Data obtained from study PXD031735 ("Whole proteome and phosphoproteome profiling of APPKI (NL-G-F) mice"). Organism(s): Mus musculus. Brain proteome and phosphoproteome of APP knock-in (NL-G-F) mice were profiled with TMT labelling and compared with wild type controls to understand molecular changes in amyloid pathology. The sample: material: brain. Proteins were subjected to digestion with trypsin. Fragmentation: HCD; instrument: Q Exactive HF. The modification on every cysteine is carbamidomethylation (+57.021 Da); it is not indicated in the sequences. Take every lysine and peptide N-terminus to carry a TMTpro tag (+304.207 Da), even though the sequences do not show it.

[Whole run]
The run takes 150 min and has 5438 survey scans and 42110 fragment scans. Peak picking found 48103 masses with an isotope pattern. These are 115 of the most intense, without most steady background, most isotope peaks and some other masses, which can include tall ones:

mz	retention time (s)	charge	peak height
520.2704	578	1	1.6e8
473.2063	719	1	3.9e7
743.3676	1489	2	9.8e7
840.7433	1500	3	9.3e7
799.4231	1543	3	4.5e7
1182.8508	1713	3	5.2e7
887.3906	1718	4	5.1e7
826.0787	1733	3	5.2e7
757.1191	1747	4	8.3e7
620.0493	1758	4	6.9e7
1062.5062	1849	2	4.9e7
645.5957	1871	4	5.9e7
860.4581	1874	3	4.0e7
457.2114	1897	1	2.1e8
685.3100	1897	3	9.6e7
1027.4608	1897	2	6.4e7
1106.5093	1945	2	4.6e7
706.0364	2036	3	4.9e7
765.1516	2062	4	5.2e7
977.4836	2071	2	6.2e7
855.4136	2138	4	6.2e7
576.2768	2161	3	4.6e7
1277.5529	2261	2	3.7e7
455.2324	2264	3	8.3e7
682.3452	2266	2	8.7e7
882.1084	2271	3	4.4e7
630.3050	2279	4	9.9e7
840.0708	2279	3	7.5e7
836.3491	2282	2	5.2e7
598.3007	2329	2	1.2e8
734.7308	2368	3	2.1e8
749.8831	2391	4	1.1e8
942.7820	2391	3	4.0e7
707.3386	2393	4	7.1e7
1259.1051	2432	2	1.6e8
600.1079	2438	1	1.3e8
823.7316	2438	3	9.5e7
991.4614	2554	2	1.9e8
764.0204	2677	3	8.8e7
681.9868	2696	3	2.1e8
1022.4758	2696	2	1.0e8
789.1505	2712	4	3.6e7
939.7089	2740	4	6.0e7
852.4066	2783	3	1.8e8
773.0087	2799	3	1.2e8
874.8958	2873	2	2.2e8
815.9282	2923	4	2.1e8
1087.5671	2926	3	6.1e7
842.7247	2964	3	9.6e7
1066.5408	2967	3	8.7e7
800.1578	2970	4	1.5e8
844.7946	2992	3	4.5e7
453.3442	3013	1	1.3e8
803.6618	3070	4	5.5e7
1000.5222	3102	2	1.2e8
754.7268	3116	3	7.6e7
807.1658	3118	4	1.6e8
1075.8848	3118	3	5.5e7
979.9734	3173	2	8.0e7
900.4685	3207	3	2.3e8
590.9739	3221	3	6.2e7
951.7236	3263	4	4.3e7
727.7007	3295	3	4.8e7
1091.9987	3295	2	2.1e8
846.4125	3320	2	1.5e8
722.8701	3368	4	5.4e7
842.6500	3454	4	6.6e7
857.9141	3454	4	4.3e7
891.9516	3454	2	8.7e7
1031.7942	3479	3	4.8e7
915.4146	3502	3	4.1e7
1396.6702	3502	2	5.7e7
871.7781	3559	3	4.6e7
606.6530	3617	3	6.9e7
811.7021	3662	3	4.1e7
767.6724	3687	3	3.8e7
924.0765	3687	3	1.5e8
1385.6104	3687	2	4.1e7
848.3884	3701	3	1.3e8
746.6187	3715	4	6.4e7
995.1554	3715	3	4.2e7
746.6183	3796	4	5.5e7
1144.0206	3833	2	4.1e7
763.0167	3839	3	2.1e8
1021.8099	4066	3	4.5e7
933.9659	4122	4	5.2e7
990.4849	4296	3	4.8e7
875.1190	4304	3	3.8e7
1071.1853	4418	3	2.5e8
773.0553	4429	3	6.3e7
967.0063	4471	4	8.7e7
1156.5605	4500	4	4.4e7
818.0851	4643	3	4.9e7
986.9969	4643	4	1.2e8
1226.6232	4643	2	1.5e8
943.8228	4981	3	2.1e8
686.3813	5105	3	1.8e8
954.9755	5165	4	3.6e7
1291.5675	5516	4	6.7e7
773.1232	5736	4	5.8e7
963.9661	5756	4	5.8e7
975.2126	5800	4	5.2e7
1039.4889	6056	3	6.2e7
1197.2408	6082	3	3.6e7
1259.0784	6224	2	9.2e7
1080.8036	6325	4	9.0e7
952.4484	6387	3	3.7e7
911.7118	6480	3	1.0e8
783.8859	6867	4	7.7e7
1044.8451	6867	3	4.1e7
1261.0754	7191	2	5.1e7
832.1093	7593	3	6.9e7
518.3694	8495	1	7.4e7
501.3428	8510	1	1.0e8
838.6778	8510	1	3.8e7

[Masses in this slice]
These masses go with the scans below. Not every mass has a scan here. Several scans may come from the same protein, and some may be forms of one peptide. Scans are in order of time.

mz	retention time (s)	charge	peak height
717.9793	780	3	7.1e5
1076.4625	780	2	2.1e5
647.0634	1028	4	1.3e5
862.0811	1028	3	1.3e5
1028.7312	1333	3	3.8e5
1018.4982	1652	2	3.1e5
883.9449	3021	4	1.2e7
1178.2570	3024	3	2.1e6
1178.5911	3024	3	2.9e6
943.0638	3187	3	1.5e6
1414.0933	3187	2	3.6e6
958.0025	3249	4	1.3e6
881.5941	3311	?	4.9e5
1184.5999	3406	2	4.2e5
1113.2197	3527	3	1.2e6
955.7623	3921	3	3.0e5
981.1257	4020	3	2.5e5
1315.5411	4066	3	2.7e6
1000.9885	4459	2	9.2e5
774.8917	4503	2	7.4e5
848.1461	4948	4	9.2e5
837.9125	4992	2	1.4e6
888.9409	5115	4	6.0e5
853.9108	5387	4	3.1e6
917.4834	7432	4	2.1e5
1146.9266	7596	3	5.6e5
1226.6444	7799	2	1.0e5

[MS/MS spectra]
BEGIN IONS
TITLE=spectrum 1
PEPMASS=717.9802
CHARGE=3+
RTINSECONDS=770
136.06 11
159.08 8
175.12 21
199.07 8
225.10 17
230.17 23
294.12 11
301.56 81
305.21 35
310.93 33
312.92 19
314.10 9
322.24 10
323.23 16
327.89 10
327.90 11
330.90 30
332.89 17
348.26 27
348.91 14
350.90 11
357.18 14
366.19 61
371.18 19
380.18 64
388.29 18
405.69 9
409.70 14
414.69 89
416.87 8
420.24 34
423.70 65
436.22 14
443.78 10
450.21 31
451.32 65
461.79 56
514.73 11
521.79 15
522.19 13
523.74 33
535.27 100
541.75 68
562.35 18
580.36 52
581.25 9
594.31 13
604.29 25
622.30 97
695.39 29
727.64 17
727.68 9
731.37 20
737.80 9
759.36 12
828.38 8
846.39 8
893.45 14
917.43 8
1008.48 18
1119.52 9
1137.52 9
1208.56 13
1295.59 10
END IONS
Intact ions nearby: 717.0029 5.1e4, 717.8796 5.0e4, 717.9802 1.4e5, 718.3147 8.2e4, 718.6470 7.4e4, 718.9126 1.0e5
What each peak is: y_1+ (451.32), y_2+ (580.36), y_3+ (695.39), b_1+ (420.24), b_2+ (535.27), b_3+ (622.30), b_4+ (759.36), b_4++ (380.18), b_5+ (846.39), b_5++ (423.70), b_6+ (917.43), b_7++ (523.74), b_8++ (581.25), y_2-H2O+ (562.35), y_5-H3PO4+ (893.45), y_6-H3PO4+ (1008.48), y_7-H3PO4+ (1137.52), y_8-H3PO4+ (1208.56), y_9-H3PO4+ (1295.59), b_3-H2O+ (604.29), b_4-H2O++ (371.18), b_5-H2O+ (828.38), b_5-H2O++ (414.69), b_6-H2O++ (450.21), b_7-H2O++ (514.73), b_11-H3PO4++ (737.80), a_3+ (594.31), a_4+ (731.37), internal SA (159.08), internal SH (225.10), cleaved tag (305.21)
Call: DDSHSAEDS(+79.97)EDEK
Est. probability: 0.99
Other candidates: nothing close

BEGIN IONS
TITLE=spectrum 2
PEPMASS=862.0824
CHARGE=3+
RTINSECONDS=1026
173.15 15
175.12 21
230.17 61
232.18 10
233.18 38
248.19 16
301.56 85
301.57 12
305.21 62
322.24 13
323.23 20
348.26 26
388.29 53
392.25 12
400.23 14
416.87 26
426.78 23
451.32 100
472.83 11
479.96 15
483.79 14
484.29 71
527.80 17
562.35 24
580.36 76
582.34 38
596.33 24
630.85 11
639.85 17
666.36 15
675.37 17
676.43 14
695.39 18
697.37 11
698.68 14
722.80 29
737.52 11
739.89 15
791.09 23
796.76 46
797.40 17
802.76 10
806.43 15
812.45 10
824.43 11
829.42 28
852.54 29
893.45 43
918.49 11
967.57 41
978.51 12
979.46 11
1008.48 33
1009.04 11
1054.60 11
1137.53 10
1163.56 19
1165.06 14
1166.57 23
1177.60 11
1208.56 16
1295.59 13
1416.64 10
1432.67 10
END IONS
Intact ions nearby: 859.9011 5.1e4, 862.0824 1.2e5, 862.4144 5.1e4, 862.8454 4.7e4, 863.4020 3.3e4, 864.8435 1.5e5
Relative to scan 1, the neutral mass is about 432.31 Da heavier. The peaks in common include that scan's y_1+, y_2+ and y_3+. Shifted by that mass, divided by the ion's charge: scan 1's b_1+ to 852.54 (b_2+ here), b_2+ to 967.57 (b_3+ here), b_3+ to 1054.60 (b_4+ here), b_4++ to 596.33 (b_5++ here), b_5++ to 639.85 (b_6++ here).
What each peak is: y_1+ (451.32), y_2+ (580.36), y_3+ (695.39), y_4+ (824.43), b_1+ (737.52), b_2+ (852.54), b_2++ (426.78), b_3+ (967.57), b_3++ (484.29), b_4+ (1054.60), b_4++ (527.80), b_5++ (596.33), b_6++ (639.85), b_7++ (675.37), b_8++ (739.89), b_9++ (797.40), y_2-H2O+ (562.35), y_4-H2O+ (806.43), y_5-H3PO4+ (893.45), y_6-H3PO4+ (1008.48), y_7-H3PO4+ (1137.53), y_8-H3PO4+ (1208.56), y_9-H3PO4+ (1295.59), b_6-H2O++ (630.85), b_7-H2O++ (666.36), p-H3PO4+++ (829.42), cleaved tag (305.21)
Call: KDDSHSAEDS(+79.97)EDEK
Est. probability: 0.99
Other candidates: nothing close

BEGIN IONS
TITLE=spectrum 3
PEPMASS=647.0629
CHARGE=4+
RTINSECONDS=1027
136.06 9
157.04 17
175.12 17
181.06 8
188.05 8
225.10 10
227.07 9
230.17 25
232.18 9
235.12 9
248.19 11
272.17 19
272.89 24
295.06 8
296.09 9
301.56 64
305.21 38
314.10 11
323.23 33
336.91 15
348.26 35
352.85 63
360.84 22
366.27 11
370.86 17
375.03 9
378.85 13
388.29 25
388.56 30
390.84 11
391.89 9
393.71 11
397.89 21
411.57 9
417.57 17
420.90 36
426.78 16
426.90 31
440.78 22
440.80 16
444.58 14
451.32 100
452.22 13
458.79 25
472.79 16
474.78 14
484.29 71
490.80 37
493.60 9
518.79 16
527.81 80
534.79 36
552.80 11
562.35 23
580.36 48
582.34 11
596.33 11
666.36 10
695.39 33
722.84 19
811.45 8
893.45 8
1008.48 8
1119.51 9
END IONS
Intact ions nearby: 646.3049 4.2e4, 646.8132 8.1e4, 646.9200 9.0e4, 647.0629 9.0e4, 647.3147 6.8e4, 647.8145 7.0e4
What each peak is: y_1+ (451.32), y_2+ (580.36), y_3+ (695.39), b_2++ (426.78), b_3++ (484.29), b_4++ (527.81), b_5++ (596.33), b_5+++ (397.89), y_2-H2O+ (562.35), y_5-H2O+ (893.45), y_6-H2O+ (1008.48), b_7-H3PO4++ (666.36), cleaved tag (305.21)
Call: KDDSHS(+79.97)AEDSEDEK as its M+1 isotope
Est. probability: 0.75
Other candidates: KDDSHSAEDS(+79.97)EDEK as its M+1 isotope - 0.20
The doubt is over which residue is modified.

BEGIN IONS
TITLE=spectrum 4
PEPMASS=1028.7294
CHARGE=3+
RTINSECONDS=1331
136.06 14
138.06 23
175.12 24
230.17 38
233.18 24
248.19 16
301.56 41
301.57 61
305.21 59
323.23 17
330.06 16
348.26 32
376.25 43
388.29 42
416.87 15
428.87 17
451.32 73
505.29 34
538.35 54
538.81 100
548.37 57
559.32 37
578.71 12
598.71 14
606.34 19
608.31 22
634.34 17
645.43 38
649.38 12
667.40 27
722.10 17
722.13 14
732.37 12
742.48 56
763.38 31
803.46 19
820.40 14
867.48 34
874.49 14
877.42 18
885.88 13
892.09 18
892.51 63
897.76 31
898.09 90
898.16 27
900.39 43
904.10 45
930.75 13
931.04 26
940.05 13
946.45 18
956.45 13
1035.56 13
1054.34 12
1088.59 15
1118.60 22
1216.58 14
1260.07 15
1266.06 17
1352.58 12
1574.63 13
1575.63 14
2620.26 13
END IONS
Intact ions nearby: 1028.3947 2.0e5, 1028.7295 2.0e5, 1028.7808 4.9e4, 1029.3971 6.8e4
What each peak is: nothing assigned
Call: no reliable match

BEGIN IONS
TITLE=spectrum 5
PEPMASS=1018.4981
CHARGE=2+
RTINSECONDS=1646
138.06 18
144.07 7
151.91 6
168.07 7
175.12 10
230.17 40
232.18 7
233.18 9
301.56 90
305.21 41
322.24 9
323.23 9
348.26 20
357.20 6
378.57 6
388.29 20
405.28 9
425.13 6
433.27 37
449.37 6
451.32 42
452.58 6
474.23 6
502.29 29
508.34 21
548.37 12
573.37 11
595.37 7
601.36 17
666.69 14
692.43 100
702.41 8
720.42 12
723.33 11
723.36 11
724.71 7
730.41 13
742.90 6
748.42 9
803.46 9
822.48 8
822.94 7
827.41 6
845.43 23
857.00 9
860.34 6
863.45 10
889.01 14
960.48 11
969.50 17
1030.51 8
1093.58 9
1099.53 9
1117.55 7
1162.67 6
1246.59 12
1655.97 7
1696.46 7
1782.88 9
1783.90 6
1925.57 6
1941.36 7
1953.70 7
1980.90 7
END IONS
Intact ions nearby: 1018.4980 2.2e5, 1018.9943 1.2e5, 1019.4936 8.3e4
What each peak is: y_1+ (451.32), y_2+ (508.34), y_3+ (595.37), y_4+ (692.43), y_8+ (1093.58), b_1+ (433.27), y_5-H2O+ (803.46), b_2-H3PO4+ (502.29), b_3-H3PO4+ (601.36), b_4-H3PO4+ (730.41), b_5-H3PO4+ (845.43), b_7-H3PO4+ (1030.51), b_8-H3PO4+ (1117.55), b_9-H3PO4+ (1246.59), a_1+ (405.28), p-H3PO4++ (969.50), cleaved tag (305.21)
Call: QS(+79.97)VEDNASEPSGK
Est. probability: 0.99
Other candidates: nothing close

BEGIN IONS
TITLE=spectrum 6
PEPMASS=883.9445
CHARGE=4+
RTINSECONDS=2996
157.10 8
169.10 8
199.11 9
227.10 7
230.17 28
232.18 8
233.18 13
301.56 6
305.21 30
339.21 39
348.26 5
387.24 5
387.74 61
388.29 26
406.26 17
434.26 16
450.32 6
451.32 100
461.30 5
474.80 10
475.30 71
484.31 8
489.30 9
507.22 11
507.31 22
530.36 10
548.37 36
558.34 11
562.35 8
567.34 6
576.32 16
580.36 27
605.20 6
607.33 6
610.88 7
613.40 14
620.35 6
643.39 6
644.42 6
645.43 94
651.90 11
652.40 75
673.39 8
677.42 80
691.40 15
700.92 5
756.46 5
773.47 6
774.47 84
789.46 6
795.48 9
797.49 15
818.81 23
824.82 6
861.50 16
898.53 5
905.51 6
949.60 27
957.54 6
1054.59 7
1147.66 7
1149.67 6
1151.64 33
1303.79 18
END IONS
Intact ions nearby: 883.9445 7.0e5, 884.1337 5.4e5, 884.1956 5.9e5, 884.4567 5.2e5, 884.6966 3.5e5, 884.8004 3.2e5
What each peak is: y_1+ (451.32), y_2+ (580.36), y_3+ (677.42), y_3++ (339.21), y_4+ (774.47), y_4++ (387.74), y_5+ (861.50), b_1+ (434.26), y_2-H2O+ (562.35), y_4-H2O+ (756.46), b_3-H3PO4+ (949.60), b_3-H3PO4++ (475.30), b_5-H3PO4++ (607.33), a_1+ (406.26), internal PE-CO (199.11), internal PE (227.10), internal PK (530.36), internal KEE-H2O (673.39), internal KEE (691.40), cleaved tag (305.21)
Call: EKT(+79.97)PS(+79.97)PKEEDEEAESPPEK
Est. probability: 0.85
Other candidates: something unlisted - 0.15

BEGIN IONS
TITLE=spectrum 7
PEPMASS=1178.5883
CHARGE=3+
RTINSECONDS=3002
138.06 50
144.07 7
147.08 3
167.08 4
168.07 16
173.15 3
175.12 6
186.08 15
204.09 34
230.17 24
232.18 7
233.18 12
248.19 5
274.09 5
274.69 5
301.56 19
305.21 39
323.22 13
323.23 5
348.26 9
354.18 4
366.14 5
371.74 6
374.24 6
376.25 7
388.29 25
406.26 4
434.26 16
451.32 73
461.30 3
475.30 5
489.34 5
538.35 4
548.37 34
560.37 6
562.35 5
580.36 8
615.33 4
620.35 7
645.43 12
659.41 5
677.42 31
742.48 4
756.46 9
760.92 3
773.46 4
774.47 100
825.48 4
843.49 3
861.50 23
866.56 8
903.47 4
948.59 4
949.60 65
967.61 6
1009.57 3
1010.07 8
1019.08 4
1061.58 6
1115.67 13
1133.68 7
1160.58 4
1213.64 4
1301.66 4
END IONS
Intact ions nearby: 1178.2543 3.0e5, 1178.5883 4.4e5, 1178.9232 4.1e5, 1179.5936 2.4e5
What each peak is: y_1+ (451.32), y_2+ (580.36), y_3+ (677.42), y_4+ (774.47), y_5+ (861.50), y_7+ (1061.58), b_1+ (434.26), b_2+ (866.56), y_2-H2O+ (562.35), y_3-H2O+ (659.41), y_4-H2O+ (756.46), y_5-H2O+ (843.49), y_9-H2O+ (1301.66), b_3-H3PO4+ (949.60), b_3-H3PO4++ (475.30), b_5-H3PO4+ (1213.64), a_1+ (406.26), internal PKEED (903.47), cleaved tag (305.21)
Call: EKT(+79.97)PS(+79.97)PKEEDEEAESPPEK as its M+1 isotope
Est. probability: 0.95
Other candidates: nothing close

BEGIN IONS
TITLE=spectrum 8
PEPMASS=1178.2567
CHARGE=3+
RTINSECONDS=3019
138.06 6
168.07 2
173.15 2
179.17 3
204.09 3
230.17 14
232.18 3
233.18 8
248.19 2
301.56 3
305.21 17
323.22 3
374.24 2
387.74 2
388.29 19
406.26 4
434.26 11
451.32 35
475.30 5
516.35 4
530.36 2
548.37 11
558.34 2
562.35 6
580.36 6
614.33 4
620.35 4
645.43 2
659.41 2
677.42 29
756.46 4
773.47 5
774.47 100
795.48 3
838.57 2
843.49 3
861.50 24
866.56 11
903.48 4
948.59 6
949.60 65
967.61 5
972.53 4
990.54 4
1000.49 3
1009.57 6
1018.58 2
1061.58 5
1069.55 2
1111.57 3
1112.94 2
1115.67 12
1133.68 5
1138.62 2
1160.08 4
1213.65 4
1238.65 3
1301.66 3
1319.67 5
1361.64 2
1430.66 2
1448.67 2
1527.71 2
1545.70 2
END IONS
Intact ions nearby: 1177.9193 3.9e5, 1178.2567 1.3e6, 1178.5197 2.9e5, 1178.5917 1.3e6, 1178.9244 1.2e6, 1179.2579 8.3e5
Same neutral mass as scan 6, at another charge and at about the same time. The peaks in common include scan 6's b_1+, y_1+, y_2+, y_3+, y_4+, y_4++ and y_5+.
What each peak is: y_1+ (451.32), y_2+ (580.36), y_3+ (677.42), y_4+ (774.47), y_4++ (387.74), y_5+ (861.50), y_6+ (990.54), y_7+ (1061.58), y_9+ (1319.67), y_14++ (1111.57), b_1+ (434.26), b_2+ (866.56), y_2-H2O+ (562.35), y_3-H2O+ (659.41), y_4-H2O+ (756.46), y_5-H2O+ (843.49), y_6-H2O+ (972.53), y_9-H2O+ (1301.66), b_3-H3PO4+ (949.60), b_3-H3PO4++ (475.30), b_5-H3PO4+ (1213.65), a_1+ (406.26), a_2+ (838.57), internal PK (530.36), internal PKEED (903.48), cleaved tag (305.21)
Call: EKT(+79.97)PS(+79.97)PKEEDEEAESPPEK
Est. probability: 0.99
Other candidates: nothing close

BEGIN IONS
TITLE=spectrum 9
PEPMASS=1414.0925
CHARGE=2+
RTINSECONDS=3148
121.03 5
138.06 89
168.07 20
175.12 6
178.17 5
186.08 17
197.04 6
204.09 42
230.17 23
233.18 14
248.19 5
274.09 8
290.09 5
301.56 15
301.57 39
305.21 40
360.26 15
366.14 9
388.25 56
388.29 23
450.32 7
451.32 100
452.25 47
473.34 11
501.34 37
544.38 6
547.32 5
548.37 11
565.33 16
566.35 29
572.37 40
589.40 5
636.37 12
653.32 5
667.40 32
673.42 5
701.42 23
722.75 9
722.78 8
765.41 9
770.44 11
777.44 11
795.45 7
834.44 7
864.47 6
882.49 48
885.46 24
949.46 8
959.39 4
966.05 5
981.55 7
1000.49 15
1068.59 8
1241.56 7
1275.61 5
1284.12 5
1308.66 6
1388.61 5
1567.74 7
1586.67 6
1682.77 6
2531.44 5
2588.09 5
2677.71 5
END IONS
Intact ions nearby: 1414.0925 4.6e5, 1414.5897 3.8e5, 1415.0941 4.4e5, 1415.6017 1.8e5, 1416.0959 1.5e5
What each peak is: y_1+ (451.32), y_2+ (566.35), y_3+ (667.40), y_4+ (795.45), y_5+ (882.49), y_6+ (981.55), y_7+ (1068.59), b_1+ (452.25), b_2+ (565.33), b_3+ (636.37), b_4+ (765.41), y_4-H2O+ (777.44), y_5-H2O+ (864.47), y_9-H2O+ (1308.66), y_12-H3PO4+ (1567.74), y_13-H3PO4+ (1682.77), b_2-CH4SO+ (501.34), b_2-H2O+ (547.32), b_3-CH4SO+ (572.37), b_4-CH4SO+ (701.42), b_5-H3PO4+ (834.44), b_6-H3PO4+ (949.46), cleaved tag (305.21)
Call: M(+15.99)LAES(+79.97)DDS(+79.97)GDEESVSQTDK
Est. probability: 0.90
Other candidates: M(+15.99)LAES(+79.97)DDSGDEES(+79.97)VSQTDK - 0.10
The doubt is over which residue is modified.

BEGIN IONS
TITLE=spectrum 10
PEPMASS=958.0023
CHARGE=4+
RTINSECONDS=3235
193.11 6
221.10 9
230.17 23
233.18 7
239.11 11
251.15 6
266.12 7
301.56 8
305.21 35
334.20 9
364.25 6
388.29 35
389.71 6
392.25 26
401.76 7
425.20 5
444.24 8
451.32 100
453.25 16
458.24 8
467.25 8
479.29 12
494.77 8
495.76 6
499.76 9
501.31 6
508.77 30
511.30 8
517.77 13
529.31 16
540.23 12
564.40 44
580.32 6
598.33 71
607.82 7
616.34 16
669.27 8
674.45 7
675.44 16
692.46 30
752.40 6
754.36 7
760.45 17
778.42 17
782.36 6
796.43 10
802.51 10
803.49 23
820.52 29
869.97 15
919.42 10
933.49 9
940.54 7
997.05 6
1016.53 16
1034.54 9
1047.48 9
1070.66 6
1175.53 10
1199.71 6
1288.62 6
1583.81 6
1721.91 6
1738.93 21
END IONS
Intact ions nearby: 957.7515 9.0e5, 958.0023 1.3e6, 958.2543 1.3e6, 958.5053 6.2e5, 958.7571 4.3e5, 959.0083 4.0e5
What each peak is: y_1+ (451.32), y_2+ (564.40), y_3+ (692.46), y_4+ (820.52), y_5++ (479.29), y_6+ (1070.66), y_7+ (1199.71), y_12+ (1738.93), y_12++ (869.97), y_12+++ (580.32), b_1+ (392.25), b_2+ (529.31), b_3+ (616.34), y_3-H2O+ (674.45), y_3-NH3+ (675.44), y_4-H2O+ (802.51), y_4-NH3+ (803.49), y_12-NH3+ (1721.91), b_2-H2O+ (511.30), b_3-H2O+ (598.33), b_5-H3PO4+ (796.43), b_6-H3PO4+ (933.49), b_6-H3PO4++ (467.25), b_7-H3PO4+ (1034.54), b_7-H3PO4++ (517.77), b_23-H3PO4++ (1583.81), a_1+ (364.25), a_2+ (501.31), internal HT-H2O (221.10), internal HT (239.11), internal LH (251.15), internal HQ (266.12), internal PTPE (425.20), internal PPTED (540.23), internal PPTEDE (669.27), internal PETK (760.45), cleaved tag (305.21)
Call: SHSPT(+79.97)HTPTPETKPPTEDELHQQIK as its M+1 isotope
Est. probability: 0.75
Other candidates: SHS(+79.97)PTHTPTPETKPPTEDELHQQIK as its M+1 isotope - 0.15; SHSPTHT(+79.97)PTPETKPPTEDELHQQIK as its M+1 isotope - 0.05
The doubt is over which residue is modified.

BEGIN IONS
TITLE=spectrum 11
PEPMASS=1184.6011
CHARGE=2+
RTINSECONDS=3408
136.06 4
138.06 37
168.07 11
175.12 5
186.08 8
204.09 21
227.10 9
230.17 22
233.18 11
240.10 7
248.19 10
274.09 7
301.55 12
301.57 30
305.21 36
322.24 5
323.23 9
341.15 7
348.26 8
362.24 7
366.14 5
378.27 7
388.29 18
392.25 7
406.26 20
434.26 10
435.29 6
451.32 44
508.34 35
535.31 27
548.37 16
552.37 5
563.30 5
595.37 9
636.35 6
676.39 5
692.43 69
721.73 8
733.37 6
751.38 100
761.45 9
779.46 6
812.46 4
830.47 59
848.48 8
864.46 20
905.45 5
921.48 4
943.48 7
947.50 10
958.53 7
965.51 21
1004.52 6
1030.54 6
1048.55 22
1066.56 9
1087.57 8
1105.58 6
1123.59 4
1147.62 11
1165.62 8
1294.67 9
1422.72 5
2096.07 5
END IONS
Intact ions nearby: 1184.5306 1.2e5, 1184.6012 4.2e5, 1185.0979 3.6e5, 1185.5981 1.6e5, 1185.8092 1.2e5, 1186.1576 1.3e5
What each peak is: y_1+ (451.32), y_2+ (508.34), y_3+ (595.37), y_4+ (692.43), y_5+ (779.46), b_1+ (406.26), b_2+ (535.31), b_3+ (636.35), b_4+ (751.38), b_5+ (864.46), b_6+ (965.51), b_7+ (1066.56), b_8+ (1165.62), b_9+ (1294.67), b_10+ (1422.72), y_5-H2O+ (761.45), y_6-H3PO4+ (848.48), y_8-H3PO4+ (1105.58), b_4-H2O+ (733.37), b_6-H2O+ (947.50), b_7-H2O+ (1048.55), b_8-H2O+ (1147.62), a_1+ (378.27), cleaved tag (305.21)
Call: TETDITTVEQS(+79.97)SPSGK
Est. probability: 0.55
Other candidates: TETDITTVEQSS(+79.97)PSGK - 0.35
The doubt is over which residue is modified.

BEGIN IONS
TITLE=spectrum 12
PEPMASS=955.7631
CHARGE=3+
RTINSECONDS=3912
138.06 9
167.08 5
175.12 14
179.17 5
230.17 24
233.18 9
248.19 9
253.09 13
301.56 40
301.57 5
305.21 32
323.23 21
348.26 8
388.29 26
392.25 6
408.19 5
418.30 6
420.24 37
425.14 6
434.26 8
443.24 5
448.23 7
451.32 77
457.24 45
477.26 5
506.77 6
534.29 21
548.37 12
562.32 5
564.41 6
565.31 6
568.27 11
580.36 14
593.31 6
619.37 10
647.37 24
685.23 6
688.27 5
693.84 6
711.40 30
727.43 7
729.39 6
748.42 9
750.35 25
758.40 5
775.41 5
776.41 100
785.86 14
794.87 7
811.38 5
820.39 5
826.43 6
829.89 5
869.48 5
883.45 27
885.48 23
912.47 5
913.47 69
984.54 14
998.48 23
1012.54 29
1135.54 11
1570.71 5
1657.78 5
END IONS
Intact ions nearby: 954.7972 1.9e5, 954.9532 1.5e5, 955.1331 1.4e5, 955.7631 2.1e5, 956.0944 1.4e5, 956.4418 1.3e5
What each peak is: nothing assigned
Call: no confident match

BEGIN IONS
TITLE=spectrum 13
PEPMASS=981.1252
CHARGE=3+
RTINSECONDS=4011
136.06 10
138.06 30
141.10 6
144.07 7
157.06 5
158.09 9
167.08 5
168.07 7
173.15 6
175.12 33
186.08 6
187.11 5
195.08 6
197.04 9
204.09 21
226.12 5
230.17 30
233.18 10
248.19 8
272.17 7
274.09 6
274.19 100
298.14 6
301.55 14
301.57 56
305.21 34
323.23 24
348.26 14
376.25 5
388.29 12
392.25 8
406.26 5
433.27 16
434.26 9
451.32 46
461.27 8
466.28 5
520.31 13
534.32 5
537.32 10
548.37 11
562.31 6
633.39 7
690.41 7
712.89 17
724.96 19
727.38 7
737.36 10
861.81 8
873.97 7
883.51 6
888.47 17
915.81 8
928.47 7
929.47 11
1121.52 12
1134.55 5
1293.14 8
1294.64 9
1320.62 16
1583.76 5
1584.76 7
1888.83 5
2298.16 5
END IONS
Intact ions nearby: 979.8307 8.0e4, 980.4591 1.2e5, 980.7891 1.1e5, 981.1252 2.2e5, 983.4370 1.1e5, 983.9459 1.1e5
What each peak is: y_1+ (175.12), y_2+ (274.19), y_6+ (737.36), y_10+ (1121.52), b_1+ (433.27), b_2+ (520.31), b_3+ (633.39), b_4+ (690.41), b_10++ (727.38), y_1-NH3+ (158.09), y_17-H3PO4++ (928.47), b_6-H3PO4+ (888.47), cleaved tag (305.21)
Call: QSLGES(+79.97)PRTLS(+79.97)PTPSAEGYQDVR as its M+2 isotope
Est. probability: 0.50
Other candidates: QSLGES(+79.97)PRTLSPT(+79.97)PSAEGYQDVR as its M+2 isotope - 0.35; something unlisted - 0.15
The doubt is over which residue is modified.

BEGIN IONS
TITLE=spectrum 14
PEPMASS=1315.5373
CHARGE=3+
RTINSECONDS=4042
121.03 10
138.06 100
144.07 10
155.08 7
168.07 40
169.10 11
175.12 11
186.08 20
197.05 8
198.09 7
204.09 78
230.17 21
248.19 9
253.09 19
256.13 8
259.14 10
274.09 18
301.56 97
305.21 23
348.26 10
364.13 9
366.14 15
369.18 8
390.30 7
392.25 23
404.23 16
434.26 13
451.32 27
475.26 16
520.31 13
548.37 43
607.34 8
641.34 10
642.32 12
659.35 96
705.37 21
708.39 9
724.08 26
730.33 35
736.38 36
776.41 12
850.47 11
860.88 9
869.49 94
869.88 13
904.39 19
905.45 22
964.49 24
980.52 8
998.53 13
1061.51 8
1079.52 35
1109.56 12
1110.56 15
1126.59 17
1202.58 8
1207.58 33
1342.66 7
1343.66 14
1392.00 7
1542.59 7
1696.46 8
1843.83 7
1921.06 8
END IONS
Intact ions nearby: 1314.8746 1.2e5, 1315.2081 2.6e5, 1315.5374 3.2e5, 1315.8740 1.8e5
What each peak is: y_1+ (175.12), y_4+ (404.23), y_5+ (475.26), y_7+ (659.35), y_9+ (869.49), y_10+ (998.53), y_11+ (1126.59), y_13+ (1342.66), b_1+ (392.25), b_2+ (520.31), b_3+ (607.34), b_4+ (736.38), b_6+ (964.49), b_7+ (1079.52), b_8+ (1207.58), b_10++ (730.33), y_2-NH3+ (259.14), y_7-H2O+ (641.34), y_7-NH3+ (642.32), y_10-H2O+ (980.52), y_11-NH3+ (1109.56), b_7-H2O+ (1061.51), a_4+ (708.39), internal PSA (256.13), cleaved tag (305.21), y_11-NH3+ iso1 (1110.56), y_13+ iso1 (1343.66)
Call: SQSELDDQHDY(+79.97)DS(+79.97)VASDEDTDQEPLPSAGATR as its M+2 isotope
Est. probability: 0.35
Other candidates: SQSELDDQHDY(+79.97)DSVAS(+79.97)DEDTDQEPLPSAGATR as its M+2 isotope - 0.30; SQSELDDQHDYDS(+79.97)VAS(+79.97)DEDTDQEPLPSAGATR as its M+2 isotope - 0.30
The doubt is over which residue is modified.

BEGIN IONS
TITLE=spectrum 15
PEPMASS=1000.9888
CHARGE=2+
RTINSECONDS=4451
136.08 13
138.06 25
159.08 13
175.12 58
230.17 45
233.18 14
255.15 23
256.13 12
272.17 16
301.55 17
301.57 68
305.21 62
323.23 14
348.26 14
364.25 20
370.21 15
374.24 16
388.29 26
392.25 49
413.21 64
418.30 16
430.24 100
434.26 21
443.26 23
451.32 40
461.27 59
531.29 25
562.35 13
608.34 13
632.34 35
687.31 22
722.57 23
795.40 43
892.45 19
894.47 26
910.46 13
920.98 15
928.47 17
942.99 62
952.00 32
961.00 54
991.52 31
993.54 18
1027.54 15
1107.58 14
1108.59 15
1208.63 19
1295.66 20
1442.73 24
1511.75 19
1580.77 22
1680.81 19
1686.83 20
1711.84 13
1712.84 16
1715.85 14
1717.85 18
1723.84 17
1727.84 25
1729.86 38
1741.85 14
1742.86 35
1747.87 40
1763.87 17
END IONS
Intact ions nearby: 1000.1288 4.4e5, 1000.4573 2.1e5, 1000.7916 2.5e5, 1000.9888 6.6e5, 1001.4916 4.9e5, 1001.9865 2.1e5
What each peak is: y_1+ (175.12), y_4+ (430.24), y_5+ (531.29), y_6+ (632.34), y_7+ (795.40), y_8+ (894.47), y_9+ (993.54), y_10+ (1107.58), y_11+ (1208.63), y_12+ (1295.66), y_13+ (1442.73), b_1+ (392.25), y_4-NH3+ (413.21), y_14-H3PO4+ (1511.75), b_2-H3PO4+ (461.27), b_3-H3PO4+ (608.34), b_6-H3PO4+ (910.46), b_8-H3PO4+ (1108.59), a_1+ (364.25), p-H3PO4++ (952.00), internal TPG (256.13), imm(Y) (136.08), cleaved tag (305.21)
Call: SS(+79.97)FSTNVVYTTPGTR
Est. probability: 0.95
Other candidates: nothing close

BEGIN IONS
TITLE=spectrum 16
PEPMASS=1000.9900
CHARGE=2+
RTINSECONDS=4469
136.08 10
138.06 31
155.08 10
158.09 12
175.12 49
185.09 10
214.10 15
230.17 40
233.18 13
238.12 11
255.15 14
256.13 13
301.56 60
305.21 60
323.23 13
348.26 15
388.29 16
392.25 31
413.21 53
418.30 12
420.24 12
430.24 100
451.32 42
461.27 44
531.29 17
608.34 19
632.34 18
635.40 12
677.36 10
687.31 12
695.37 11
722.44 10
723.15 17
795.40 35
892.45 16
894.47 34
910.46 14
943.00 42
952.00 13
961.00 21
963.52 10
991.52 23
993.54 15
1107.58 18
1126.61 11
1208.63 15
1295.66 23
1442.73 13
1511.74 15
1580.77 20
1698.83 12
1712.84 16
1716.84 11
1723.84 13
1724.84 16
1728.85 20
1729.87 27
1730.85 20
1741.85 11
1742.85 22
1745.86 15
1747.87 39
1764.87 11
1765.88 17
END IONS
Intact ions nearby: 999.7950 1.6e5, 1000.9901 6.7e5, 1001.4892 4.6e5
Same precursor as scan 15 and at about the same time. Recurring here: scan 15's y_6+, y_7+, y_8+, y_9+, y_10+, y_11+, y_12+ and y_13+.
What each peak is: y_1+ (175.12), y_4+ (430.24), y_5+ (531.29), y_6+ (632.34), y_7+ (795.40), y_8+ (894.47), y_9+ (993.54), y_10+ (1107.58), y_11+ (1208.63), y_12+ (1295.66), y_13+ (1442.73), b_1+ (392.25), y_1-NH3+ (158.09), y_4-NH3+ (413.21), y_14-H3PO4+ (1511.74), b_2-H3PO4+ (461.27), b_3-H3PO4+ (608.34), b_4-H3PO4+ (695.37), b_6-H3PO4+ (910.46), p-H3PO4++ (952.00), internal PG (155.08), internal TPG-H2O (238.12), internal TPG (256.13), imm(Y) (136.08), cleaved tag (305.21)
Call: SS(+79.97)FSTNVVYTTPGTR
Est. probability: 0.99
Other candidates: nothing close

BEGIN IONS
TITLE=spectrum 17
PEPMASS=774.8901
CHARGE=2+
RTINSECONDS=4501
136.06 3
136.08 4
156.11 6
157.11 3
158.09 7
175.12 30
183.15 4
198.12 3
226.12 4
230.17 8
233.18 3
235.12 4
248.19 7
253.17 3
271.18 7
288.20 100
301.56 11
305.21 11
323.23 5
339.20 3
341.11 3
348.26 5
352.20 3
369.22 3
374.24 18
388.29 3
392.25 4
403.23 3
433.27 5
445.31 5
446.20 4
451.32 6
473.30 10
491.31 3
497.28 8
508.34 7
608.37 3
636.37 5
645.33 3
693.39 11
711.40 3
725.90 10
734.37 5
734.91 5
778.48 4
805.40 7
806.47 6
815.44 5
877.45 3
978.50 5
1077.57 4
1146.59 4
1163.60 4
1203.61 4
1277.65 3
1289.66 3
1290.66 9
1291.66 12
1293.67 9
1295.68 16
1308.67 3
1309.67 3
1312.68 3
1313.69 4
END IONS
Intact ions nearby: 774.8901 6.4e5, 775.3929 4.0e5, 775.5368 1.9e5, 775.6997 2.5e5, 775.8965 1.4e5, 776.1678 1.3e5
What each peak is: y_1+ (175.12), y_2+ (288.20), y_3+ (403.23), y_5+ (645.33), y_7+ (815.44), y_8+ (978.50), y_9+ (1077.57), y_1-H2O+ (157.11), y_1-NH3+ (158.09), y_2-NH3+ (271.18), b_2-H3PO4+ (473.30), b_3-H3PO4+ (636.37), b_4-H3PO4+ (693.39), b_5-H3PO4+ (806.47), b_8-H3PO4+ (1163.60), p-H3PO4++ (725.90), imm(Y) (136.08), cleaved tag (305.21)
Call: S(+79.97)VYGLQNDIR
Est. probability: 0.99
Other candidates: nothing close

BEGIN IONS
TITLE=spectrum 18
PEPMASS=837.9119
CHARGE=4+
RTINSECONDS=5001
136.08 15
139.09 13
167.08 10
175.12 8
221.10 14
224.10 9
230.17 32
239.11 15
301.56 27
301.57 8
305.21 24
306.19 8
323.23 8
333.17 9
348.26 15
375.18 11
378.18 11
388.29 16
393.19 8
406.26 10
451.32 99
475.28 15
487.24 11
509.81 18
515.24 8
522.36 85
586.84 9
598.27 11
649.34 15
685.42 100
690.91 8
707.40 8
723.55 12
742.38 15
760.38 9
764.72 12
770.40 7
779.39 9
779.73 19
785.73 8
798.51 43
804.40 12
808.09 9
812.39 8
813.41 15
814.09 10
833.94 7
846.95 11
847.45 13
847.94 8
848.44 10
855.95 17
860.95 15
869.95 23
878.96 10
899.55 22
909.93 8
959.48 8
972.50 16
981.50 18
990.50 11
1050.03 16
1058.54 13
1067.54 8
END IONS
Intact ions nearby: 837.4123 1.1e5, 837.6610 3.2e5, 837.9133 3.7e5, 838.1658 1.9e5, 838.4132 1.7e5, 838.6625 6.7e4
What each peak is: y_1+ (451.32), y_2+ (522.36), y_3+ (685.42), y_4+ (798.51), y_5+ (899.55), b_1+ (406.26), y_6-H2O++ (509.81), y_8-H2O++ (586.84), y_11-H3PO4++ (707.40), b_2-H3PO4+ (475.28), b_9-H3PO4++ (649.34), b_13-H3PO4++ (813.41), b_14-H3PO4++ (869.95), b_14-H2O++ (909.93), internal HT-H2O (221.10), internal HT (239.11), internal PGHT (393.19), imm(Y) (136.08), cleaved tag (305.21)
Call: TS(+79.97)SESIYSRPGSSIPGS(+79.97)PGHTIYAK as its M+1 isotope
Est. probability: 0.40
Other candidates: TSS(+79.97)ESIYSRPGSSIPGS(+79.97)PGHTIYAK as its M+1 isotope - 0.15; TS(+79.97)SESIYSRPGSSIPGSPGHT(+79.97)IYAK as its M+1 isotope - 0.10; TSSES(+79.97)IYSRPGSSIPGS(+79.97)PGHTIYAK as its M+1 isotope - 0.05; something unlisted - 0.30
The doubt is over which residue is modified.

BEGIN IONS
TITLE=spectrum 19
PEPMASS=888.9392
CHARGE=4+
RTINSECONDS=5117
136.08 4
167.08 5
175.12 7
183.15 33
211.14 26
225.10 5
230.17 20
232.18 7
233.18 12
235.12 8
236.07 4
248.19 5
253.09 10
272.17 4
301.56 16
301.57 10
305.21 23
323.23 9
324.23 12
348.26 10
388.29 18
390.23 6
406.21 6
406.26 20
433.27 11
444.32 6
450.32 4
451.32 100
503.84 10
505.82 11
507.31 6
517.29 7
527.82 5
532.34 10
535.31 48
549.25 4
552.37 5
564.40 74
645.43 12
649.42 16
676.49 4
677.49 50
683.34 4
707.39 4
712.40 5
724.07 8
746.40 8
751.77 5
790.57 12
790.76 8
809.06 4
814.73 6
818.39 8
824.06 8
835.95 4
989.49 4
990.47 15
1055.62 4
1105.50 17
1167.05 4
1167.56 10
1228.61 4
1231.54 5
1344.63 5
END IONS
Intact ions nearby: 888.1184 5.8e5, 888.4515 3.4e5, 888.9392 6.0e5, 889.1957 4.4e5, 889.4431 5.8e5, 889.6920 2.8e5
What each peak is: y_1+ (451.32), y_2+ (564.40), y_3+ (677.49), y_4+ (790.57), y_5++ (444.32), b_1+ (406.26), b_2+ (535.31), b_4+ (746.40), b_6+ (990.47), b_7+ (1105.50), b_2-H2O+ (517.29), b_9-H3PO4+ (1231.54), b_10-H3PO4+ (1344.63), a_2+ (507.31), internal PI-CO (183.15), internal PI (211.14), internal DH-CO (225.10), internal HP (235.12), internal DH (253.09), internal PII (324.23), cleaved tag (305.21)
Call: TEPNEDDGS(+79.97)IKS(+79.97)QEDDHPIIIK
Est. probability: 0.99
Other candidates: nothing close

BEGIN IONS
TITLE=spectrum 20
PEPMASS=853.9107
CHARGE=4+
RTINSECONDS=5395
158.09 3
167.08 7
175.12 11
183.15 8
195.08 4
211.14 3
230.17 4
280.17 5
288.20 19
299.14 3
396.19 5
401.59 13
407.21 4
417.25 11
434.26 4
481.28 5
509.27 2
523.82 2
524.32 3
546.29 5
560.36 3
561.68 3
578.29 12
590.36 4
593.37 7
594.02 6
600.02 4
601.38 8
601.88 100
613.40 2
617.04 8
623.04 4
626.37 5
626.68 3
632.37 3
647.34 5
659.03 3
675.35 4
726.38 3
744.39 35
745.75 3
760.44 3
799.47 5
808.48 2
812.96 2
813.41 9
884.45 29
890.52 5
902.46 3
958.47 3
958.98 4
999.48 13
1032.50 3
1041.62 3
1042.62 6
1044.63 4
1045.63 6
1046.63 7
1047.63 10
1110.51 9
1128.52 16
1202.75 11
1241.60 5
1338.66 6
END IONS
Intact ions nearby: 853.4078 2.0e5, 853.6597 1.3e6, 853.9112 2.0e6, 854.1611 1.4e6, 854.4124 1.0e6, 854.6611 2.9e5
What each peak is: nothing assigned
Call: unidentified

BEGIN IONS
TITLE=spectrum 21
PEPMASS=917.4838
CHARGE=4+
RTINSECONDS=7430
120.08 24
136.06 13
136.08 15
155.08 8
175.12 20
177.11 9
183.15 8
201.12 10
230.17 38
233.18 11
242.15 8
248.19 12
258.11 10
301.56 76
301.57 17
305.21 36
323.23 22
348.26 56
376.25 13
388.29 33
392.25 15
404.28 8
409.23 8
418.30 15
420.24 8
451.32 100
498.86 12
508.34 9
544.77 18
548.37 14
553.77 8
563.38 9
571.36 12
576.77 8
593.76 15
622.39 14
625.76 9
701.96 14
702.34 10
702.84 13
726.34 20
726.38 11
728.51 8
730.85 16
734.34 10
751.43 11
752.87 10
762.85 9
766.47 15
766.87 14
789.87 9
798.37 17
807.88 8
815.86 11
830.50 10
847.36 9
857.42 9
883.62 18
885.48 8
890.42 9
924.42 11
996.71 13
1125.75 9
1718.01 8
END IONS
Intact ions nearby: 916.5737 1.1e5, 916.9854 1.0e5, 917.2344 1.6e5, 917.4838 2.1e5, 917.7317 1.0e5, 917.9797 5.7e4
What each peak is: y_1+ (451.32), y_2+ (883.62), y_3+ (996.71), y_3++ (498.86), y_4+ (1125.75), y_4++ (563.38), b_1+ (376.25), b_8++ (625.76), b_13++ (847.36), b_8-H3PO4++ (576.77), b_11-H3PO4++ (734.34), b_12-H3PO4++ (762.85), b_13-H3PO4++ (798.37), a_1+ (348.26), imm(Y) (136.08), cleaved tag (305.21)
Call: ARSM(+15.99)DS(+79.97)SDLSDGAVTLQEYLELKK as its M+2 isotope
Est. probability: 0.35
Other candidates: ARSM(+15.99)DSS(+79.97)DLSDGAVTLQEYLELKK as its M+2 isotope - 0.30; ARS(+79.97)M(+15.99)DSSDLSDGAVTLQEYLELKK as its M+2 isotope - 0.25
The doubt is over which residue is modified.

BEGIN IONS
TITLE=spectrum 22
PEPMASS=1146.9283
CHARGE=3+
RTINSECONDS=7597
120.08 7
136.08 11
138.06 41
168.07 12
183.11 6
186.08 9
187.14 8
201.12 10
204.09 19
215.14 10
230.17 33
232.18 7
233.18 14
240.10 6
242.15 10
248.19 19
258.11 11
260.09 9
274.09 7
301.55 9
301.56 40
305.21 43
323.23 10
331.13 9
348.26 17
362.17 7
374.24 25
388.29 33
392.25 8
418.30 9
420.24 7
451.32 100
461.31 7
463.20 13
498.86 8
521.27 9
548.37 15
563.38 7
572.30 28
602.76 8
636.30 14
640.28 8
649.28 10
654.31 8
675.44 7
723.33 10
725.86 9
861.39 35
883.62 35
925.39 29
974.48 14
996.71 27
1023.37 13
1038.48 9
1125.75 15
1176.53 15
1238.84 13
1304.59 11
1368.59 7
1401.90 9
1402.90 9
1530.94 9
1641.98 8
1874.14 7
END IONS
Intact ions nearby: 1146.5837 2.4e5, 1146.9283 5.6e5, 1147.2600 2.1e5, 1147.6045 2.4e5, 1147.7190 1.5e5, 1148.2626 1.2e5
What each peak is: y_1+ (451.32), y_2+ (883.62), y_3+ (996.71), y_3++ (498.86), y_4+ (1125.75), y_4++ (563.38), y_5+ (1238.84), y_6+ (1401.90), y_7+ (1530.94), b_1+ (392.25), b_3+ (654.31), b_6+ (1023.37), y_8-NH3+ (1641.98), b_2-H2O+ (521.27), b_3-H2O+ (636.30), b_4-H3PO4+ (723.33), b_6-H3PO4+ (925.39), b_7-H3PO4+ (1038.48), b_11-H3PO4+ (1368.59), internal SDG (260.09), internal SDGA (331.13), internal ELK (675.44), imm(Y) (136.08), cleaved tag (305.21), y_6+ iso1 (1402.90)
Call: SM(+15.99)DS(+79.97)SDLSDGAVTLQEYLELKK as its M+1 isotope
Est. probability: 0.70
Other candidates: S(+79.97)M(+15.99)DSSDLSDGAVTLQEYLELKK as its M+1 isotope - 0.20; SM(+15.99)DSS(+79.97)DLSDGAVTLQEYLELKK as its M+1 isotope - 0.10
The doubt is over which residue is modified.

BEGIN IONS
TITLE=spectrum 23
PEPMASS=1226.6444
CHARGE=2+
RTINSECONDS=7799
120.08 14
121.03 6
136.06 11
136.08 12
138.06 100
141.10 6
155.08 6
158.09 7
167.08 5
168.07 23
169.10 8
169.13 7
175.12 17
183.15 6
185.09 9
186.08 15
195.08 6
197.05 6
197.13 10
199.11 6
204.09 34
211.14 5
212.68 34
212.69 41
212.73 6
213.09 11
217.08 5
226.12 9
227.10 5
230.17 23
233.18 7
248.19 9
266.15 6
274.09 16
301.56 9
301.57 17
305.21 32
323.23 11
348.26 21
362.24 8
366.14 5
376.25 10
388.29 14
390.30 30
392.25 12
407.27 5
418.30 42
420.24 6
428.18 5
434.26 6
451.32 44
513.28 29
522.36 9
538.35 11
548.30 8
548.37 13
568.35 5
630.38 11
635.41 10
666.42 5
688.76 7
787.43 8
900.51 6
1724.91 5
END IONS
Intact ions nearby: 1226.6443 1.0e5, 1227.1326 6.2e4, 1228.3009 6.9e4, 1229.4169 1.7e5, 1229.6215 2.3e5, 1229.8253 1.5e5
What each peak is: nothing assigned
Call: unknown

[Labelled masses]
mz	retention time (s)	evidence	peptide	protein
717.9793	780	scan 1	DDSHSAEDS(+79.97)EDEK	Nucks1
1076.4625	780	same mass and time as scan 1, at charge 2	DDSHSAEDS(+79.97)EDEK	Nucks1
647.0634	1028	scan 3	KDDSHS(+79.97)AEDSEDEK as its M+1 isotope (site uncertain)	Nucks1
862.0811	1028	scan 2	KDDSHSAEDS(+79.97)EDEK	Nucks1
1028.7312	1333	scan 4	not assigned	-
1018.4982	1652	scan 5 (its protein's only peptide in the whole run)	QS(+79.97)VEDNASEPSGK	Mocs2 (rests on one peptide)
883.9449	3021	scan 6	EKT(+79.97)PS(+79.97)PKEEDEEAESPPEK	Nucks1
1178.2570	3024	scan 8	EKT(+79.97)PS(+79.97)PKEEDEEAESPPEK	Nucks1
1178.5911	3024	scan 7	EKT(+79.97)PS(+79.97)PKEEDEEAESPPEK as its M+1 isotope	Nucks1
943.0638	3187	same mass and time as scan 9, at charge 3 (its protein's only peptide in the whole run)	M(+15.99)LAES(+79.97)DDS(+79.97)GDEESVSQTDK (site uncertain)	Osbp (rests on one peptide)
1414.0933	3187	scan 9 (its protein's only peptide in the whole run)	M(+15.99)LAES(+79.97)DDS(+79.97)GDEESVSQTDK (site uncertain)	Osbp (rests on one peptide)
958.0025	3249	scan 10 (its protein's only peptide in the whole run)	SHSPT(+79.97)HTPTPETKPPTEDELHQQIK as its M+1 isotope (site uncertain)	Rgs7 (rests on one peptide)
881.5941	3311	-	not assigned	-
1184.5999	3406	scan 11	TETDITTVEQS(+79.97)SPSGK (site uncertain)	Bod1l
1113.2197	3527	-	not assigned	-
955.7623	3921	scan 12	not assigned	-
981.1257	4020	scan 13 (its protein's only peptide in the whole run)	QSLGES(+79.97)PRTLS(+79.97)PTPSAEGYQDVR as its M+2 isotope (site uncertain)	Ablim1 (rests on one peptide)
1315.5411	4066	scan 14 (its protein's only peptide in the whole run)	SQSELDDQHDY(+79.97)DS(+79.97)VASDEDTDQEPLPSAGATR as its M+2 isotope (site uncertain)	Git1 (rests on one peptide)
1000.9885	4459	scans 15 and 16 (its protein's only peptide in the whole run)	SS(+79.97)FSTNVVYTTPGTR	Adcy1 (rests on one peptide)
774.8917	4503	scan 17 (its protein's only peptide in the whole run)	S(+79.97)VYGLQNDIR	Rgs7 (rests on one peptide)
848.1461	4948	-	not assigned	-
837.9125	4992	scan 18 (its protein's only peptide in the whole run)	TS(+79.97)SESIYSRPGSSIPGS(+79.97)PGHTIYAK as its M+1 isotope (only a guess)	Ablim1, if the peptide is right (rests on one peptide)
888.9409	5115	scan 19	TEPNEDDGS(+79.97)IKS(+79.97)QEDDHPIIIK	Bod1l
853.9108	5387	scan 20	not assigned	-
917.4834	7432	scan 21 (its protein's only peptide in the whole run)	ARSM(+15.99)DS(+79.97)SDLSDGAVTLQEYLELKK as its M+2 isotope (site uncertain)	Git1 (rests on one peptide)
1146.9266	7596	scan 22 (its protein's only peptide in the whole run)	SM(+15.99)DS(+79.97)SDLSDGAVTLQEYLELKK as its M+1 isotope (site uncertain)	Git1 (rests on one peptide)
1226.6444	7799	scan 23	not assigned	-

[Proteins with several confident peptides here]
- Scans 1, 2, 3, 6, 7 and 8: 3 peptides of Nuclear ubiquitous casein and cyclin-dependent kinase substrate 1 (Nucks1, Q80XU3). These scans cover residues 70-83 and 200-218 of its 234 residues.
- Scans 10 and 17: 2 peptides of Regulator of G-protein signaling 7 (Rgs7, O54829). These scans cover residues 229-263 of its 469 residues.
- Scans 11 and 19: 2 peptides of Biorientation of chromosomes in cell division protein 1-like 1 (Bod1l, E9Q6J5). These scans cover residues 2786-2807 and 2830-2845 of its 3032 residues.
- Scans 14, 21 and 22: 3 peptides of ARF GTPase-activating protein GIT1 (Git1, Q68FF6). These scans cover residues 382-413 and 417-440 of its 770 residues.